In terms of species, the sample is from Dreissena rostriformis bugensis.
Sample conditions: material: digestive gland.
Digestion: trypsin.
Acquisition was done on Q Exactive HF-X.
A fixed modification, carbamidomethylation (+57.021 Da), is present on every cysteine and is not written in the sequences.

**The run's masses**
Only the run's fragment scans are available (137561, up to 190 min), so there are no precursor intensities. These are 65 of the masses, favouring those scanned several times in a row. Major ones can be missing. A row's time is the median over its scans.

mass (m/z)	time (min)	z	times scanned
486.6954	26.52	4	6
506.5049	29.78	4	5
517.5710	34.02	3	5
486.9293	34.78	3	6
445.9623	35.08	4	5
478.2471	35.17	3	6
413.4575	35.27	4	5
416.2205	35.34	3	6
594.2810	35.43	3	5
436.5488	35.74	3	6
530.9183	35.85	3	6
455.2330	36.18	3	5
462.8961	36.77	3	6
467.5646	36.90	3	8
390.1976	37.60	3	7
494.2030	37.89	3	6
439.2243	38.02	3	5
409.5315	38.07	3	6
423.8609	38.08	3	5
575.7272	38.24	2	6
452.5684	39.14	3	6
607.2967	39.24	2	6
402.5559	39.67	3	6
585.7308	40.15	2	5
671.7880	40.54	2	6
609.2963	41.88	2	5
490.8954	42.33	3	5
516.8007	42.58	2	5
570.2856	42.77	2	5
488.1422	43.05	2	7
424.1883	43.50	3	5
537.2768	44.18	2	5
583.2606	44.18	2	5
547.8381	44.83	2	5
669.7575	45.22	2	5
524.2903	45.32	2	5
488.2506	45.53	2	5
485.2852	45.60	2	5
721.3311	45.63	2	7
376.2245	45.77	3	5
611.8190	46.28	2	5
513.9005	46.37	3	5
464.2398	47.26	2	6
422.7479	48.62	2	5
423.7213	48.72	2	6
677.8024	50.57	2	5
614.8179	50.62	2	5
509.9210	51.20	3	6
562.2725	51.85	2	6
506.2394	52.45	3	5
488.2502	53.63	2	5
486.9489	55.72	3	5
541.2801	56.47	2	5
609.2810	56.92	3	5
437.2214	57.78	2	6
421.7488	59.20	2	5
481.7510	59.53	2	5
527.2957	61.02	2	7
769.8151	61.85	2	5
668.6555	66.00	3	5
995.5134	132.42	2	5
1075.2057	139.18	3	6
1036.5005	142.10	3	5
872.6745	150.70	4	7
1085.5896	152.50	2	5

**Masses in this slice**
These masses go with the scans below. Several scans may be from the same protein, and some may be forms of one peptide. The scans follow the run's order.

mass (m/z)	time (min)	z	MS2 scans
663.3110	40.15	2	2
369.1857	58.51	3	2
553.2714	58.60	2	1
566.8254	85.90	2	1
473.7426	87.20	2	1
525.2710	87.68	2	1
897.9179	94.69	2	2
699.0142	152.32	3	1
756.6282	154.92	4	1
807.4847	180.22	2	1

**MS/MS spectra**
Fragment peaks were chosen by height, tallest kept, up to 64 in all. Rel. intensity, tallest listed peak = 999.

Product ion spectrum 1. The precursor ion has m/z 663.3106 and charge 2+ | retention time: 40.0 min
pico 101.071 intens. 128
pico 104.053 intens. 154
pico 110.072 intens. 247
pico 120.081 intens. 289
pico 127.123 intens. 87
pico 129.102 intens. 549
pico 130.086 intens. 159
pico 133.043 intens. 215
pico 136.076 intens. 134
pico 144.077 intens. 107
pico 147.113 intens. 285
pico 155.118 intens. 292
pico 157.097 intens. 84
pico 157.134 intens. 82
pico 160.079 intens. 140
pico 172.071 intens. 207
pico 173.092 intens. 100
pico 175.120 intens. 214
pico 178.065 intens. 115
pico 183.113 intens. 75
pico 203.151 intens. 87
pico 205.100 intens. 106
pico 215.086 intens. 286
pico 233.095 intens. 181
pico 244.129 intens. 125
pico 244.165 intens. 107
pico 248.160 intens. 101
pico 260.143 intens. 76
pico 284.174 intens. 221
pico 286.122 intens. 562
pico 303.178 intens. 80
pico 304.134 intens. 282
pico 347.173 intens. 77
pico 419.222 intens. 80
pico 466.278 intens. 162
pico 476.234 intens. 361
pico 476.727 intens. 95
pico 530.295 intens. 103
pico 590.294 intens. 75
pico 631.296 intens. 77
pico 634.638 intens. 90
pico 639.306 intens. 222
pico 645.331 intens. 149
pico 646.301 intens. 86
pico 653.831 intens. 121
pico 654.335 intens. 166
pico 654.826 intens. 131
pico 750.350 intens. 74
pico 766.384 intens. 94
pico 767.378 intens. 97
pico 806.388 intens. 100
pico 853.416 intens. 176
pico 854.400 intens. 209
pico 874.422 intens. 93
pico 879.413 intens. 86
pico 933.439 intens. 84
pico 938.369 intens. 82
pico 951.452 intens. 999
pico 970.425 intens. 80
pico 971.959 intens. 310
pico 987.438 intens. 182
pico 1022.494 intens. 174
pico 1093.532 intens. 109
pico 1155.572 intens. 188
Identified fragments:
147.113  y1
248.160  y2
419.222  y5
639.306  y7
767.378  y8
854.400  y9
951.452  y10
476.234  y10²⁺
1022.494  y11
1093.532  y12
233.095  b2
304.134  b3
129.102  y1-H2O
130.086  y1-NH3
750.350  y8-NH3
933.439  y10-H2O
215.086  b2-H2O
286.122  b3-H2O
205.100  a2
172.071  int GGG
173.092  int TA
244.129  int TAA
101.071  Q immonium
104.053  M immonium
136.076  Y immonium
ID: MTAAPSQYGGGGTK
Certainty: 0.99
Protein: Uncharacterized protein (DPMN_011430, A0A9D4S1W9, Dreissena polymorpha)

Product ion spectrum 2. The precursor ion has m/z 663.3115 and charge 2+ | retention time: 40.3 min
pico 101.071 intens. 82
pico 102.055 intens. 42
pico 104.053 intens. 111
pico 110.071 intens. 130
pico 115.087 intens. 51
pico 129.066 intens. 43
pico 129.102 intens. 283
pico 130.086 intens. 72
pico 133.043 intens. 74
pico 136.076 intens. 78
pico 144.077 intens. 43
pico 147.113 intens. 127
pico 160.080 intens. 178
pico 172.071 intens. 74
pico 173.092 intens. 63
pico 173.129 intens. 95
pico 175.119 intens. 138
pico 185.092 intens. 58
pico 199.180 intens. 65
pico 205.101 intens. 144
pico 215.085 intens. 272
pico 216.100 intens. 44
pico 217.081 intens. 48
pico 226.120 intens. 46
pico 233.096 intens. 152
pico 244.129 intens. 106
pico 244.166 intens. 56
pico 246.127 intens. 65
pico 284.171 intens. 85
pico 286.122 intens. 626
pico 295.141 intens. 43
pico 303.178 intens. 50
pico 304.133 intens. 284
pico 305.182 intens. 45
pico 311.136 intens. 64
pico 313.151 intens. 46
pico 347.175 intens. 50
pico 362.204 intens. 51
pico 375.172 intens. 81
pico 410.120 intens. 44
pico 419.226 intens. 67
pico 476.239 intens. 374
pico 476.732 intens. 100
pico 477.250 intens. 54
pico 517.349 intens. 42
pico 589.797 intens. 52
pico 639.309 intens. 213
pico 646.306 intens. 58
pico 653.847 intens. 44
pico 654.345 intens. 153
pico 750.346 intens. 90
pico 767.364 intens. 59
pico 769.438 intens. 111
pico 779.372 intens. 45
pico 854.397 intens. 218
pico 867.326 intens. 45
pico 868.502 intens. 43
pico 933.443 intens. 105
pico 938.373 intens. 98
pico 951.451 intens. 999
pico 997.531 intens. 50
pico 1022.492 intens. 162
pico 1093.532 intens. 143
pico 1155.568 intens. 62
Same precursor as scan 1 and at about the same time. The peaks in common include scan 1's y1, y5, y7, y8, y9, y10, y11 and y12.
Identified fragments:
147.113  y1
305.182  y3
362.204  y4
419.226  y5
639.309  y7
767.364  y8
854.397  y9
951.451  y10
1022.492  y11
1093.532  y12
233.096  b2
304.133  b3
375.172  b4
129.102  y1-H2O
130.086  y1-NH3
750.346  y8-NH3
933.443  y10-H2O
215.085  b2-H2O
286.122  b3-H2O
205.101  a2
347.175  a4
172.071  int GGG
173.092  int TA
185.092  int PS
216.100  int SQ
226.120  int TAA-H2O
244.129  int TAA
295.141  int PSQ-H2O
313.151  int PSQ
101.071  Q immonium
104.053  M immonium
136.076  Y immonium
ID: MTAAPSQYGGGGTK
Certainty: 0.99
Protein: Uncharacterized protein (DPMN_011430, A0A9D4S1W9, Dreissena polymorpha)

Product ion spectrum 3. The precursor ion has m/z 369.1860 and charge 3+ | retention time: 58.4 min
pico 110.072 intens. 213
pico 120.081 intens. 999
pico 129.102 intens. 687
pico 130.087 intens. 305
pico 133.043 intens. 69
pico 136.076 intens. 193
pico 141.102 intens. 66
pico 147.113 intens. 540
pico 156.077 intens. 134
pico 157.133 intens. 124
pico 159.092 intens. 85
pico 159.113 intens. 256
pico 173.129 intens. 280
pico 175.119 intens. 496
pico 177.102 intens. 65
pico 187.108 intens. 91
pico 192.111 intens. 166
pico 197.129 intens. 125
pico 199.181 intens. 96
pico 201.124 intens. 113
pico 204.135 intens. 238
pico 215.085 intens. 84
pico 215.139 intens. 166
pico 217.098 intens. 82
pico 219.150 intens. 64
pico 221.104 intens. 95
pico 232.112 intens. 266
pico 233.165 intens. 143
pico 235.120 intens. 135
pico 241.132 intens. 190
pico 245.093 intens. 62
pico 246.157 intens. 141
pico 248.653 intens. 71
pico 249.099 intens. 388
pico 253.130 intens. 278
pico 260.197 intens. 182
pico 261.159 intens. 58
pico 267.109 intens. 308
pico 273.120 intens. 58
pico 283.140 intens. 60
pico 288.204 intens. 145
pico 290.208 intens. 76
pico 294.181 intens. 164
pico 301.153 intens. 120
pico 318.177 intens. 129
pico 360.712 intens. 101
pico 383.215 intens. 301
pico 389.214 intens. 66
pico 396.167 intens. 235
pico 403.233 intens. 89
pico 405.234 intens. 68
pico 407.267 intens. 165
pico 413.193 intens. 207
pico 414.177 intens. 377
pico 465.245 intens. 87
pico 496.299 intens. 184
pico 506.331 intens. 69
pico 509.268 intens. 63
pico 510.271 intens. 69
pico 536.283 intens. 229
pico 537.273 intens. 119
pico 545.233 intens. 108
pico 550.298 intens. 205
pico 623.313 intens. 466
Identified fragments:
147.113  y1
204.135  y2
318.177  y3
465.245  y4
267.109  b2
414.177  b3
129.102  y1-H2O
130.087  y1-NH3
187.108  y2-NH3
301.153  y3-NH3
249.099  b2-H2O
396.167  b3-H2O
110.072  H immonium
120.081  F immonium
ID: EHFINFNGK
Certainty: 0.99
Protein: RRM domain-containing protein (DPMN_103556, A0A9D4JZA4, Dreissena polymorpha)

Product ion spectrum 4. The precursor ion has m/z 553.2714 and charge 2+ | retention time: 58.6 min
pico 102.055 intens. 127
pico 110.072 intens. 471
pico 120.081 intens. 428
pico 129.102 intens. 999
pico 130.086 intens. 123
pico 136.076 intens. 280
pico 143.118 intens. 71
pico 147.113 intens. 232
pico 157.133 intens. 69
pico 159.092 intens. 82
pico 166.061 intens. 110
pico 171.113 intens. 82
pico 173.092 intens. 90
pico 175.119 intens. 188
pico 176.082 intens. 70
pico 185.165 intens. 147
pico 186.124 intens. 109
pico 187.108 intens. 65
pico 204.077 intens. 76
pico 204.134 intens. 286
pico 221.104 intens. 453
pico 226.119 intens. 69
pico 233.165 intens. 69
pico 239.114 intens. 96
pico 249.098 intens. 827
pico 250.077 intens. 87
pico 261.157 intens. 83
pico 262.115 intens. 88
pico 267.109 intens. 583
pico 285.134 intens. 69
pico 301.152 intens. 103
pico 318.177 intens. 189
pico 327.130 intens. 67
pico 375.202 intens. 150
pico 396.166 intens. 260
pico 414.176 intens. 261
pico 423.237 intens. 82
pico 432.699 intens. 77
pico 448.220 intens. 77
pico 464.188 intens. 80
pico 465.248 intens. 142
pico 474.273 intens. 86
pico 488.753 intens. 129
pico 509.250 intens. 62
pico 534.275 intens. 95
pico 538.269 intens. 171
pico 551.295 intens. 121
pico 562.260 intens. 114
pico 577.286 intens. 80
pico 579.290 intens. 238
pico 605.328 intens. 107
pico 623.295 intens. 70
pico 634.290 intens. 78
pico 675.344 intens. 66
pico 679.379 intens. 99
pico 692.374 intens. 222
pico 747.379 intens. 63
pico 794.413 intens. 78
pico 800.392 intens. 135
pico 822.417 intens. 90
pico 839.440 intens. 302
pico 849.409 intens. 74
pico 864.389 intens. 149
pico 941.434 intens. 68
The same neutral mass as scan 3, in a different charge state and at about the same time. The peaks in common include that scan's b2, b3, y1, y2, y3 and y4.
Identified fragments:
147.113  y1
204.134  y2
318.177  y3
465.248  y4
579.290  y5
692.374  y6
839.440  y7
488.753  y8²⁺
267.109  b2
414.176  b3
129.102  y1-H2O
130.086  y1-NH3
186.124  y2-H2O
187.108  y2-NH3
301.152  y3-NH3
448.220  y4-NH3
562.260  y5-NH3
675.344  y6-NH3
822.417  y7-NH3
249.098  b2-H2O
396.166  b3-H2O
509.250  b4-H2O
623.295  b5-H2O
941.434  b8-H2O
102.055  a1
239.114  a2
285.134  int HF
375.202  int FIN
110.072  H immonium
120.081  F immonium
ID: EHFINFNGK
Certainty: 0.90
Protein: RRM domain-containing protein (DPMN_103556, A0A9D4JZA4, Dreissena polymorpha)

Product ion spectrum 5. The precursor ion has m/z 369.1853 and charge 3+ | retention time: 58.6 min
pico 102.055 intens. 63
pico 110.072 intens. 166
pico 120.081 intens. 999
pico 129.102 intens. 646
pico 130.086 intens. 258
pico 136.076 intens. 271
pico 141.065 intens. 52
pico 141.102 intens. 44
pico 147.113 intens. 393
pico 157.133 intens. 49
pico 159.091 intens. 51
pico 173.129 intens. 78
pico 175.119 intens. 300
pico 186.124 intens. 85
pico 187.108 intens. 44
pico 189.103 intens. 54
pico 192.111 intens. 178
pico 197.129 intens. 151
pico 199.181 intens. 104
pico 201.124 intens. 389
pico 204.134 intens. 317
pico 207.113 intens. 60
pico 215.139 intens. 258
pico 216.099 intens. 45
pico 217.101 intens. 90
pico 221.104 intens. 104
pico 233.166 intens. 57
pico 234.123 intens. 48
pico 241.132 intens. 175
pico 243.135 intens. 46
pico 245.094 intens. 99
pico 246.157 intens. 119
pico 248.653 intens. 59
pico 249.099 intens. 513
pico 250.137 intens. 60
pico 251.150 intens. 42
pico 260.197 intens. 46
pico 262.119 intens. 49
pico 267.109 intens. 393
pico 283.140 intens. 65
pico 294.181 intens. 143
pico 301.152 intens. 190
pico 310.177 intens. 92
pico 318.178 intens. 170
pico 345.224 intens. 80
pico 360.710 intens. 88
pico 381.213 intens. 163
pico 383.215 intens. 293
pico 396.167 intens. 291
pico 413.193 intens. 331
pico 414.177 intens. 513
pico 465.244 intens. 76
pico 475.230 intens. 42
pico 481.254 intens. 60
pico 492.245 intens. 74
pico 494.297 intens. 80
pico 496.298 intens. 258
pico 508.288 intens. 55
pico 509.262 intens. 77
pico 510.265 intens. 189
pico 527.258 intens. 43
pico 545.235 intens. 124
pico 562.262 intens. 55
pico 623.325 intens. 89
Same precursor as scan 3 and at about the same time. Shared peaks include scan 3's b2, b3, y1, y2, y3 and y4.
Identified fragments:
147.113  y1
204.134  y2
318.178  y3
465.244  y4
267.109  b2
414.177  b3
527.258  b4
129.102  y1-H2O
130.086  y1-NH3
186.124  y2-H2O
187.108  y2-NH3
301.152  y3-NH3
562.262  y5-NH3
249.099  b2-H2O
396.167  b3-H2O
102.055  a1
234.123  int NF-CO
262.119  int NF
110.072  H immonium
120.081  F immonium
ID: EHFINFNGK
Certainty: 0.99
Protein: RRM domain-containing protein (DPMN_103556, A0A9D4JZA4, Dreissena polymorpha)

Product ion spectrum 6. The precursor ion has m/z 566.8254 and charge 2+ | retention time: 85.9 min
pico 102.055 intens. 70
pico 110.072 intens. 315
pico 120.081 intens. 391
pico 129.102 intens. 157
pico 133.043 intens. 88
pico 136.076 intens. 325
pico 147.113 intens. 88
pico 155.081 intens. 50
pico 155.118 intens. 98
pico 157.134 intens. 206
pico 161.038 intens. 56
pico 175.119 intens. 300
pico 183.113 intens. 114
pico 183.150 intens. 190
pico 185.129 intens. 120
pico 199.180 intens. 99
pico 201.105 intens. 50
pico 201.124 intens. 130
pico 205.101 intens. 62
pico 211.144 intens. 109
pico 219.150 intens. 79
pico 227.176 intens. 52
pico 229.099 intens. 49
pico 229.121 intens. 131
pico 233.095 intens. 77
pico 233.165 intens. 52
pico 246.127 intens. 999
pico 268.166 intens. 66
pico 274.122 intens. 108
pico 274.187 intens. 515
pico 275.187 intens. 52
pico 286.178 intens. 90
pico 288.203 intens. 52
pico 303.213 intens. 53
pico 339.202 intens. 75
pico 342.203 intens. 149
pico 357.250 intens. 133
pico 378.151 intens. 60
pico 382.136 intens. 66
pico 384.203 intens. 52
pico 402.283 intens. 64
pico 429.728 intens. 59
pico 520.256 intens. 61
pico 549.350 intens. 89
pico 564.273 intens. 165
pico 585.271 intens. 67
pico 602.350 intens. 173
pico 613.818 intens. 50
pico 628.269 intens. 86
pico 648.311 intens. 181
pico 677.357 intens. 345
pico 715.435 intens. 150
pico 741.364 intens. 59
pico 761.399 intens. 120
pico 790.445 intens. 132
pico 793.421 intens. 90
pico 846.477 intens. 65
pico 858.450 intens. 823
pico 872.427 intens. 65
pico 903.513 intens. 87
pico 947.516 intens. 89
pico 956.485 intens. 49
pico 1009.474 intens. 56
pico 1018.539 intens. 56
Identified fragments:
147.113  y1
357.250  y3
602.350  y6
715.435  y7
846.477  y8
947.516  y9
185.129  b2
286.178  b3
129.102  y1-H2O
268.166  b3-H2O
157.134  a2
ID: ALTMIASSPLK with an M+1 precursor
Certainty: 0.90
Protein: Uncharacterized protein (DPMN_021263, A0A9D4NNU3, Dreissena polymorpha)

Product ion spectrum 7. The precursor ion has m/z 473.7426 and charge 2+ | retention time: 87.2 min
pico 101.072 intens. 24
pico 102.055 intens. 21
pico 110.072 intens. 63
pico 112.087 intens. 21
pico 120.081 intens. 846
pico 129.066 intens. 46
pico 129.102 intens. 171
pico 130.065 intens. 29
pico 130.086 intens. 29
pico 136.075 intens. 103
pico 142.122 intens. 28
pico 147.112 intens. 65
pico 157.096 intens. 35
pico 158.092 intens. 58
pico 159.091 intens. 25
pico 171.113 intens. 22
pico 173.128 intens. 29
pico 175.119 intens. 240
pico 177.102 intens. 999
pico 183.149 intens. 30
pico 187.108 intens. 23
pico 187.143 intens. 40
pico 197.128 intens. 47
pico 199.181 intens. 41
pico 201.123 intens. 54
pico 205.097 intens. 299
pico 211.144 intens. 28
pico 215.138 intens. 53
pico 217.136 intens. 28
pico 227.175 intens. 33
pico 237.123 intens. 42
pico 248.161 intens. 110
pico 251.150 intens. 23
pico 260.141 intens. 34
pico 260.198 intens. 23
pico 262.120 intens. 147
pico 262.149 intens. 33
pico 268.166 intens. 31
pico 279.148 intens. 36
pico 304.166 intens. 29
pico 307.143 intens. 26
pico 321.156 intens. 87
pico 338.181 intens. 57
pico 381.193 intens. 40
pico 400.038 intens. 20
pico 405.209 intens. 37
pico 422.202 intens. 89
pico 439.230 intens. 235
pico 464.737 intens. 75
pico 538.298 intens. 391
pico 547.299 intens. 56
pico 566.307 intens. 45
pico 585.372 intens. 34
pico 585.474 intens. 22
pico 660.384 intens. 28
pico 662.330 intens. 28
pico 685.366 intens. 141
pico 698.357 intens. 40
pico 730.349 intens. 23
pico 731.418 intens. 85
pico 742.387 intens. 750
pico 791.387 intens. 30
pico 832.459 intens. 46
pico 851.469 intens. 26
Identified fragments:
175.119  y1
338.181  y2
439.230  y3
538.298  y4
685.366  y5
742.387  y6
205.097  b2
262.120  b3
158.092  y1-NH3
321.156  y2-NH3
422.202  y3-NH3
177.102  a2
464.737  p-H2O²⁺
173.128  int VT-CO
201.123  int VT
304.166  int GFV
112.087  R-NH3 immonium
120.081  F immonium
136.075  Y immonium
ID: GFGFVTYR
Certainty: 0.99
Protein: RRM domain-containing protein (DPMN_103556, A0A9D4JZA4, Dreissena polymorpha)

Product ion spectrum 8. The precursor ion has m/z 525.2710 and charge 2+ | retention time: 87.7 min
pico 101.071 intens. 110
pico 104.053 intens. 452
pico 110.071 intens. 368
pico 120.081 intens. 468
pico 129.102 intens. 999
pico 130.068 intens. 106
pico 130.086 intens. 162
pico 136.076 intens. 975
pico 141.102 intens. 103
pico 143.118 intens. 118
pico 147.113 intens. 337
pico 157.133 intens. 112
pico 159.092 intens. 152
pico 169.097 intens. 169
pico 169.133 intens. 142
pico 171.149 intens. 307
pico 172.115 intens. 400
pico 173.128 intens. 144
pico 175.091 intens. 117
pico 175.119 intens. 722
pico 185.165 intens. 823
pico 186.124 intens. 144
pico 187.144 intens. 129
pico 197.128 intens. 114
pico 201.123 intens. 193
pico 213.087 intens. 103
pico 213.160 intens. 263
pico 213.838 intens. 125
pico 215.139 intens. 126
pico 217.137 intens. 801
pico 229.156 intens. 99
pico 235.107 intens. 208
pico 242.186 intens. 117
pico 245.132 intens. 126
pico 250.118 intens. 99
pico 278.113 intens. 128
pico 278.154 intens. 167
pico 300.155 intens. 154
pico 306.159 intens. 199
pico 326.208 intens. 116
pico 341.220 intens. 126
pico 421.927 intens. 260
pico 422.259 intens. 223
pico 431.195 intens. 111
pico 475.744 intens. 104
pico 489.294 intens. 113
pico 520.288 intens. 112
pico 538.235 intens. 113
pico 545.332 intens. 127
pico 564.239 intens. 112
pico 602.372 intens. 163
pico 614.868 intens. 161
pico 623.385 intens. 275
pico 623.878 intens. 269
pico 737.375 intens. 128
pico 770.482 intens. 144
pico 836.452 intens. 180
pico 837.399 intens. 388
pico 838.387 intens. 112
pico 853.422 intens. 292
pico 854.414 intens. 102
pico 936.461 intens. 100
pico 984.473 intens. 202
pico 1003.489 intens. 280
Identified fragments:
147.113  y1
278.154  y2
538.235  y4
837.399  y7
936.461  y8
213.160  b2
129.102  y1-H2O
130.086  y1-NH3
185.165  a2
104.053  M immonium
ID: IVDALMEMK
Certainty: 0.99
Protein: Uncharacterized protein (DPMN_011430, A0A9D4S1W9, Dreissena polymorpha)

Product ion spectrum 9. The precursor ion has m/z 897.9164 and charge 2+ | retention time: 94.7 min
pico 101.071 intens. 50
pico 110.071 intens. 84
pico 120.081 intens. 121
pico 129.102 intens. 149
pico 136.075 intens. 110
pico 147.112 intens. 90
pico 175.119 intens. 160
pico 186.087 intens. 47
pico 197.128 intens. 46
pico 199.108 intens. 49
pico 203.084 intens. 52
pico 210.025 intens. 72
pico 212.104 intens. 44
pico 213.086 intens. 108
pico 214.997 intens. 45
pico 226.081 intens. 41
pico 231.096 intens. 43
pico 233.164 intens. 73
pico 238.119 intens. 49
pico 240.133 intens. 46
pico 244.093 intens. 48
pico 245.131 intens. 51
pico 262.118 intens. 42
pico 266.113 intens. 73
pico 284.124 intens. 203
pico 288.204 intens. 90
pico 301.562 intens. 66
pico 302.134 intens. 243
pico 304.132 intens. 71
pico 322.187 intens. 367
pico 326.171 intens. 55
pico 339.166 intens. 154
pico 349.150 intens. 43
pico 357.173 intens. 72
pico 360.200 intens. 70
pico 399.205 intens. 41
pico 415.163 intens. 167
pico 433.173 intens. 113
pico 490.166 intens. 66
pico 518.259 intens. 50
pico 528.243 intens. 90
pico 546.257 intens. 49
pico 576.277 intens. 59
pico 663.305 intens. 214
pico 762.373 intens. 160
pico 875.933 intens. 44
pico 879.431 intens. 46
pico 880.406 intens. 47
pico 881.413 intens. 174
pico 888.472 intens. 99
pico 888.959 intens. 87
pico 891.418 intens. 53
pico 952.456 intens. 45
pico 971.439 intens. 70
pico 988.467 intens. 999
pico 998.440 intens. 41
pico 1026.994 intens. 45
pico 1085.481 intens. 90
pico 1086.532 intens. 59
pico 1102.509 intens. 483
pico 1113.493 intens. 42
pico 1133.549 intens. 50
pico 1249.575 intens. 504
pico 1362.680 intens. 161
Identified fragments:
175.119  y1
360.200  y3
576.277  y5
663.305  y6
762.373  y7
891.418  y8
988.467  y9
1102.509  y10
1249.575  y11
1362.680  y12
231.096  b2
302.134  b3
433.173  b4
546.257  b5
971.439  y9-NH3
1085.481  y10-NH3
213.086  b2-H2O
284.124  b3-H2O
415.163  b4-H2O
528.243  b5-H2O
518.259  a5
186.087  int AN
203.084  int AM
212.104  int NP
245.131  int ML
262.118  int FN
304.132  int TAM
326.171  int PEV
120.081  F immonium
ID: ETAMLFNPEVSSEANR
Certainty: 0.99
Protein: Peptidase M1 membrane alanine aminopeptidase domain-containing protein (DPMN_005039, A0A9D4RWG0, Dreissena polymorpha)

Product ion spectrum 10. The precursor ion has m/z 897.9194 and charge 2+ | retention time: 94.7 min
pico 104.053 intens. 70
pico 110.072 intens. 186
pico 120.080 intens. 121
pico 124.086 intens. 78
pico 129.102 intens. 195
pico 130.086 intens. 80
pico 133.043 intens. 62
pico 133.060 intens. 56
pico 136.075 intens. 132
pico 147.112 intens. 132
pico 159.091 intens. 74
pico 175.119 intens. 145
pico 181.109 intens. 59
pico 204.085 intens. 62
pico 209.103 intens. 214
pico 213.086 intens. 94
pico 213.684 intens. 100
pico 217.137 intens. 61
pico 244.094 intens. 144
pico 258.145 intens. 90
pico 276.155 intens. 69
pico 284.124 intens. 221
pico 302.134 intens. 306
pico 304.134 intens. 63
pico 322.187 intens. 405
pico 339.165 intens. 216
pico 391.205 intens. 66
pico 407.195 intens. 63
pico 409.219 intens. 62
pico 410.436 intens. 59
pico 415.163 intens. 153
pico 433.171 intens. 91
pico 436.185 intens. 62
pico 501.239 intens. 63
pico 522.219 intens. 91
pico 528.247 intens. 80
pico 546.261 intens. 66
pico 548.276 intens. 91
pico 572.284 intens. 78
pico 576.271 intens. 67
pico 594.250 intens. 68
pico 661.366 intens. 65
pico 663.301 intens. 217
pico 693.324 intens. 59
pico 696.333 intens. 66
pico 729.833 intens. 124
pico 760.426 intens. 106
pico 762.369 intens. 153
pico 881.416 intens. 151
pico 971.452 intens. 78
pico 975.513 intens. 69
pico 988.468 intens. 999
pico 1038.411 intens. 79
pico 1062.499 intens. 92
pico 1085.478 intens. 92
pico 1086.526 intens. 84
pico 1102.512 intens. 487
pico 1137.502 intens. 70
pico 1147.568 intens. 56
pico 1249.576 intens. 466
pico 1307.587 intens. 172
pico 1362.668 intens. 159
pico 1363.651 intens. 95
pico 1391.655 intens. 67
The same precursor as scan 9 and at about the same time. Recurring here: scan 9's y1, y5, y6, y7, y9, y10, y11 and y12.
Identified fragments:
175.119  y1
576.271  y5
663.301  y6
762.369  y7
988.468  y9
1102.512  y10
1249.576  y11
1362.668  y12
302.134  b3
433.171  b4
546.261  b5
693.324  b6
971.452  y9-NH3
1085.478  y10-NH3
213.086  b2-H2O
284.124  b3-H2O
415.163  b4-H2O
528.247  b5-H2O
304.134  int TAM
104.053  M immonium
120.080  F immonium
ID: ETAMLFNPEVSSEANR
Certainty: 0.99
Protein: Peptidase M1 membrane alanine aminopeptidase domain-containing protein (DPMN_005039, A0A9D4RWG0, Dreissena polymorpha)

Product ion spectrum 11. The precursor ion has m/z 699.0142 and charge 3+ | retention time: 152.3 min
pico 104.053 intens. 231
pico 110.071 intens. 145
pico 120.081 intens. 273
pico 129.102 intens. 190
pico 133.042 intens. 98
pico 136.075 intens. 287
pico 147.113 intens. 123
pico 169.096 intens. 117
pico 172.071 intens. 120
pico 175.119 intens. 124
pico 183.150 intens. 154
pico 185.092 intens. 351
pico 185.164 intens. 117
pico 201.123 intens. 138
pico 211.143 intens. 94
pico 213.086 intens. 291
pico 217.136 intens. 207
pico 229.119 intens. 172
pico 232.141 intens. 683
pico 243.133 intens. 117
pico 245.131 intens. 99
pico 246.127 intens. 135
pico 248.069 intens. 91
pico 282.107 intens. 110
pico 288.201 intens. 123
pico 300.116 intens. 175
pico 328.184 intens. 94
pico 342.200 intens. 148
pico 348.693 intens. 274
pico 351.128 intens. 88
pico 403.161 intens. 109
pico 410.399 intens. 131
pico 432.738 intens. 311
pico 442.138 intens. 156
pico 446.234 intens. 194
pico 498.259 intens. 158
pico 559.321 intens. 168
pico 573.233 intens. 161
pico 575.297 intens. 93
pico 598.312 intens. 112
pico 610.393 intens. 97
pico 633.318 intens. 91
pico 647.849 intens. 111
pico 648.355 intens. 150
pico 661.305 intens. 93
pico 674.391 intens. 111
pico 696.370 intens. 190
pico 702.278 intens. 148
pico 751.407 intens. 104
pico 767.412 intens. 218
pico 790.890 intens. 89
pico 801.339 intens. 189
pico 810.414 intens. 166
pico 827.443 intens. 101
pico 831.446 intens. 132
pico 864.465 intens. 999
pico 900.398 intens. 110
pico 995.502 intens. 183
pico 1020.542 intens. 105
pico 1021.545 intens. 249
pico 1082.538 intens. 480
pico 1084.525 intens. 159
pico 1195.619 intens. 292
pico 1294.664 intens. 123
Identified fragments:
175.119  y1
232.141  y2
446.234  y4
559.321  y5
696.370  y6
348.693  y6²⁺
767.412  y7
864.465  y8
432.738  y8²⁺
995.502  y9
498.259  y9²⁺
1082.538  y10
1195.619  y11
598.312  y11²⁺
647.849  y12²⁺
213.086  b2
300.116  b3
573.233  b5
702.278  b6
801.339  b7
900.398  b8
282.107  b3-H2O
442.138  b4-H2O
185.092  a2
169.096  int PA
201.123  int LS
229.119  int EV
243.133  int LE
248.069  int SC
328.184  int EVV
342.200  int LEV
403.161  int CLE
104.053  M immonium
110.071  H immonium
133.042  C(cam) immonium
648.355  y12²⁺ 13C
ID: DPSCLEVVLSMPAHIVDGR
Certainty: 0.99
Protein: RRM domain-containing protein (DPMN_103556, A0A9D4JZA4, Dreissena polymorpha)

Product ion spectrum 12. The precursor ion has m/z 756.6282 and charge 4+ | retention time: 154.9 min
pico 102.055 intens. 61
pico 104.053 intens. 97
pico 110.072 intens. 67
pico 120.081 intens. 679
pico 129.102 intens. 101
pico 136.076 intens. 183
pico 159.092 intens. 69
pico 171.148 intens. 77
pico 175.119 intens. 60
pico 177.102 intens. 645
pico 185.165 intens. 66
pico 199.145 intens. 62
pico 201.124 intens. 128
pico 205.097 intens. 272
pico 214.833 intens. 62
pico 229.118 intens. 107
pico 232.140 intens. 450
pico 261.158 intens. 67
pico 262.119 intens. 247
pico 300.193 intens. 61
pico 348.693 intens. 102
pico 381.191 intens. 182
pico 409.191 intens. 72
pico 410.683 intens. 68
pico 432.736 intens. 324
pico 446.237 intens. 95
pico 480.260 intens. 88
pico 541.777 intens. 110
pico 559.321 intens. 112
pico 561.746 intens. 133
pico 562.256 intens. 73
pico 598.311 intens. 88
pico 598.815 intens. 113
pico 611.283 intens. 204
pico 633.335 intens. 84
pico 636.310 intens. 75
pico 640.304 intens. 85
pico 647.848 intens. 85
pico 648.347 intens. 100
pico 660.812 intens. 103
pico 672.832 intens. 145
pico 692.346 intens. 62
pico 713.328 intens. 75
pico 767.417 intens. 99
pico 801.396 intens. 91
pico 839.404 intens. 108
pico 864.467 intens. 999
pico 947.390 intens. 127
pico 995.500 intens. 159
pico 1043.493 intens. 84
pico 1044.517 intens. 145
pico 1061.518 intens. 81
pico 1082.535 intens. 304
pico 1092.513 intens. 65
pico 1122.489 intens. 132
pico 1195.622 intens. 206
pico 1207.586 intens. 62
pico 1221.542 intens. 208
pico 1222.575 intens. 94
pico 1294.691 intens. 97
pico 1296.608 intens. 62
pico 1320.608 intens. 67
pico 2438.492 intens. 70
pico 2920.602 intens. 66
Identified fragments:
175.119  y1
232.140  y2
446.237  y4
559.321  y5
348.693  y6²⁺
767.417  y7
864.467  y8
432.736  y8²⁺
995.500  y9
1082.535  y10
541.777  y10²⁺
1195.622  y11
598.311  y11²⁺
1294.691  y12
647.848  y12²⁺
1207.586  y21²⁺
205.097  b2
262.119  b3
409.191  b4
1043.493  b9
562.256  b10-NH3²⁺
177.102  a2
381.191  a4
171.148  int VV-CO
199.145  int VV
201.124  int VT
229.118  int EV
300.193  int VLS
633.335  int PAHIVD
102.055  E immonium
104.053  M immonium
110.072  H immonium
120.081  F immonium
136.076  Y immonium
598.815  y11²⁺ 13C
648.347  y12²⁺ 13C
ID: GFGFVTYRDPSCLEVVLSMPAHIVDGR with an M+1 precursor
Certainty: 0.99
Protein: RRM domain-containing protein (DPMN_103556, A0A9D4JZA4, Dreissena polymorpha)

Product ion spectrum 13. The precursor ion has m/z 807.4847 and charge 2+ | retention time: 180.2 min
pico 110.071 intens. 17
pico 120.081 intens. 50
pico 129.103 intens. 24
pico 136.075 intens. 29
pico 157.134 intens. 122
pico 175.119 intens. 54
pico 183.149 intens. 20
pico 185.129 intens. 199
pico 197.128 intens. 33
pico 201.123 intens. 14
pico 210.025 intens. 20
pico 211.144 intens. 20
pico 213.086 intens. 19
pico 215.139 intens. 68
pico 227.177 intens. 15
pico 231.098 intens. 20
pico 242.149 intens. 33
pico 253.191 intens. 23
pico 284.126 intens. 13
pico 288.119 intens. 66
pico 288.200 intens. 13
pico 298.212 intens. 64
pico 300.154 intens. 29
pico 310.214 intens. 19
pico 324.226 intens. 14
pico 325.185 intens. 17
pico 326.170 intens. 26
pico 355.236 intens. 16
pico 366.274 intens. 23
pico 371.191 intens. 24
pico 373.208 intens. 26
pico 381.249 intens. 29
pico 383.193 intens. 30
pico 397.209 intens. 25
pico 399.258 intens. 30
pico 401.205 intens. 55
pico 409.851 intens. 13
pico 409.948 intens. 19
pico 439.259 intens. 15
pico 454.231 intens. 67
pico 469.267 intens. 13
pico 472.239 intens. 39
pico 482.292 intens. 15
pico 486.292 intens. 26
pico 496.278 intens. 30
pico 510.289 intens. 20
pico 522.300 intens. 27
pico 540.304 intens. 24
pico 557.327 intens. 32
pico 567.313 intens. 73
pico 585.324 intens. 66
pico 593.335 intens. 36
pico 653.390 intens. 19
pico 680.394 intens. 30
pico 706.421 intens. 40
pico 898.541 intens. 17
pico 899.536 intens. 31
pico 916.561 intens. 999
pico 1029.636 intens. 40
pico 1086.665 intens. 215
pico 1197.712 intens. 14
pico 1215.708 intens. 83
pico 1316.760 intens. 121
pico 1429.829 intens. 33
Identified fragments:
175.119  y1
288.200  y2
522.300  y4
593.335  y5
706.421  y6
916.561  y8
1029.636  y9
1086.665  y10
1215.708  y11
1316.760  y12
1429.829  y13
185.129  b2
298.212  b3
399.258  b4
585.324  b6
898.541  y8-H2O
899.536  y8-NH3
1197.712  y11-H2O
381.249  b4-H2O
510.289  b5-H2O
567.313  b6-H2O
680.394  b7-H2O
157.134  a2
557.327  a6
183.149  int IP-CO
197.128  int LT-H2O
211.144  int IP
213.086  int TE-H2O
215.139  int LT
227.177  int IL
231.098  int TE
288.119  int TEG
300.154  int EGI
324.226  int IPI
397.209  int EGIP
401.205  int LTEG
120.081  F immonium
ID: AILTEGIPILASFLR
Certainty: 0.99
Protein: Uncharacterized protein (DPMN_021263, A0A9D4NNU3, Dreissena polymorpha)

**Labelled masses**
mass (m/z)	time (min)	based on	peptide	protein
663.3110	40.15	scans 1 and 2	MTAAPSQYGGGGTK	Uncharacterized protein (A0A9D4S1W9)
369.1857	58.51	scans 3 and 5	EHFINFNGK	RRM domain-containing protein (A0A9D4JZA4)
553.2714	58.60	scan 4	EHFINFNGK	RRM domain-containing protein (A0A9D4JZA4)
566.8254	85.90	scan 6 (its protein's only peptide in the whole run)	ALTMIASSPLK with an M+1 precursor	Uncharacterized protein (A0A9D4NNU3) (rests on one peptide)
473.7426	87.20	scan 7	GFGFVTYR	RRM domain-containing protein (A0A9D4JZA4)
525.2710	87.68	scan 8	IVDALMEMK	Uncharacterized protein (A0A9D4S1W9)
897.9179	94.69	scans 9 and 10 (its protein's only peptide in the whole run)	ETAMLFNPEVSSEANR	Peptidase M1 membrane alanine aminopeptidase domain-containing protein (A0A9D4RWG0) (rests on one peptide)
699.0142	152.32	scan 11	DPSCLEVVLSMPAHIVDGR	RRM domain-containing protein (A0A9D4JZA4)
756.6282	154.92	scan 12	GFGFVTYRDPSCLEVVLSMPAHIVDGR with an M+1 precursor	RRM domain-containing protein (A0A9D4JZA4)
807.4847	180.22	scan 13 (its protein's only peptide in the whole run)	AILTEGIPILASFLR	Uncharacterized protein (A0A9D4NNU3) (rests on one peptide)

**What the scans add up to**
- Scans 1, 2 and 8: 2 peptides of Uncharacterized protein (DPMN_011430, A0A9D4S1W9, Dreissena polymorpha). These scans cover residues 139-152 and 187-195 of its 282 residues.
- Scans 3, 4, 5, 7, 11 and 12: 4 peptides of RRM domain-containing protein (DPMN_103556, A0A9D4JZA4, Dreissena polymorpha). These scans cover residues 52-78 and 202-210 of its 211 residues.
- Scans 6 and 13: 2 peptides of Uncharacterized protein (DPMN_021263, A0A9D4NNU3, Dreissena polymorpha). These scans cover residues 36-46 and 51-65 of its 184 residues.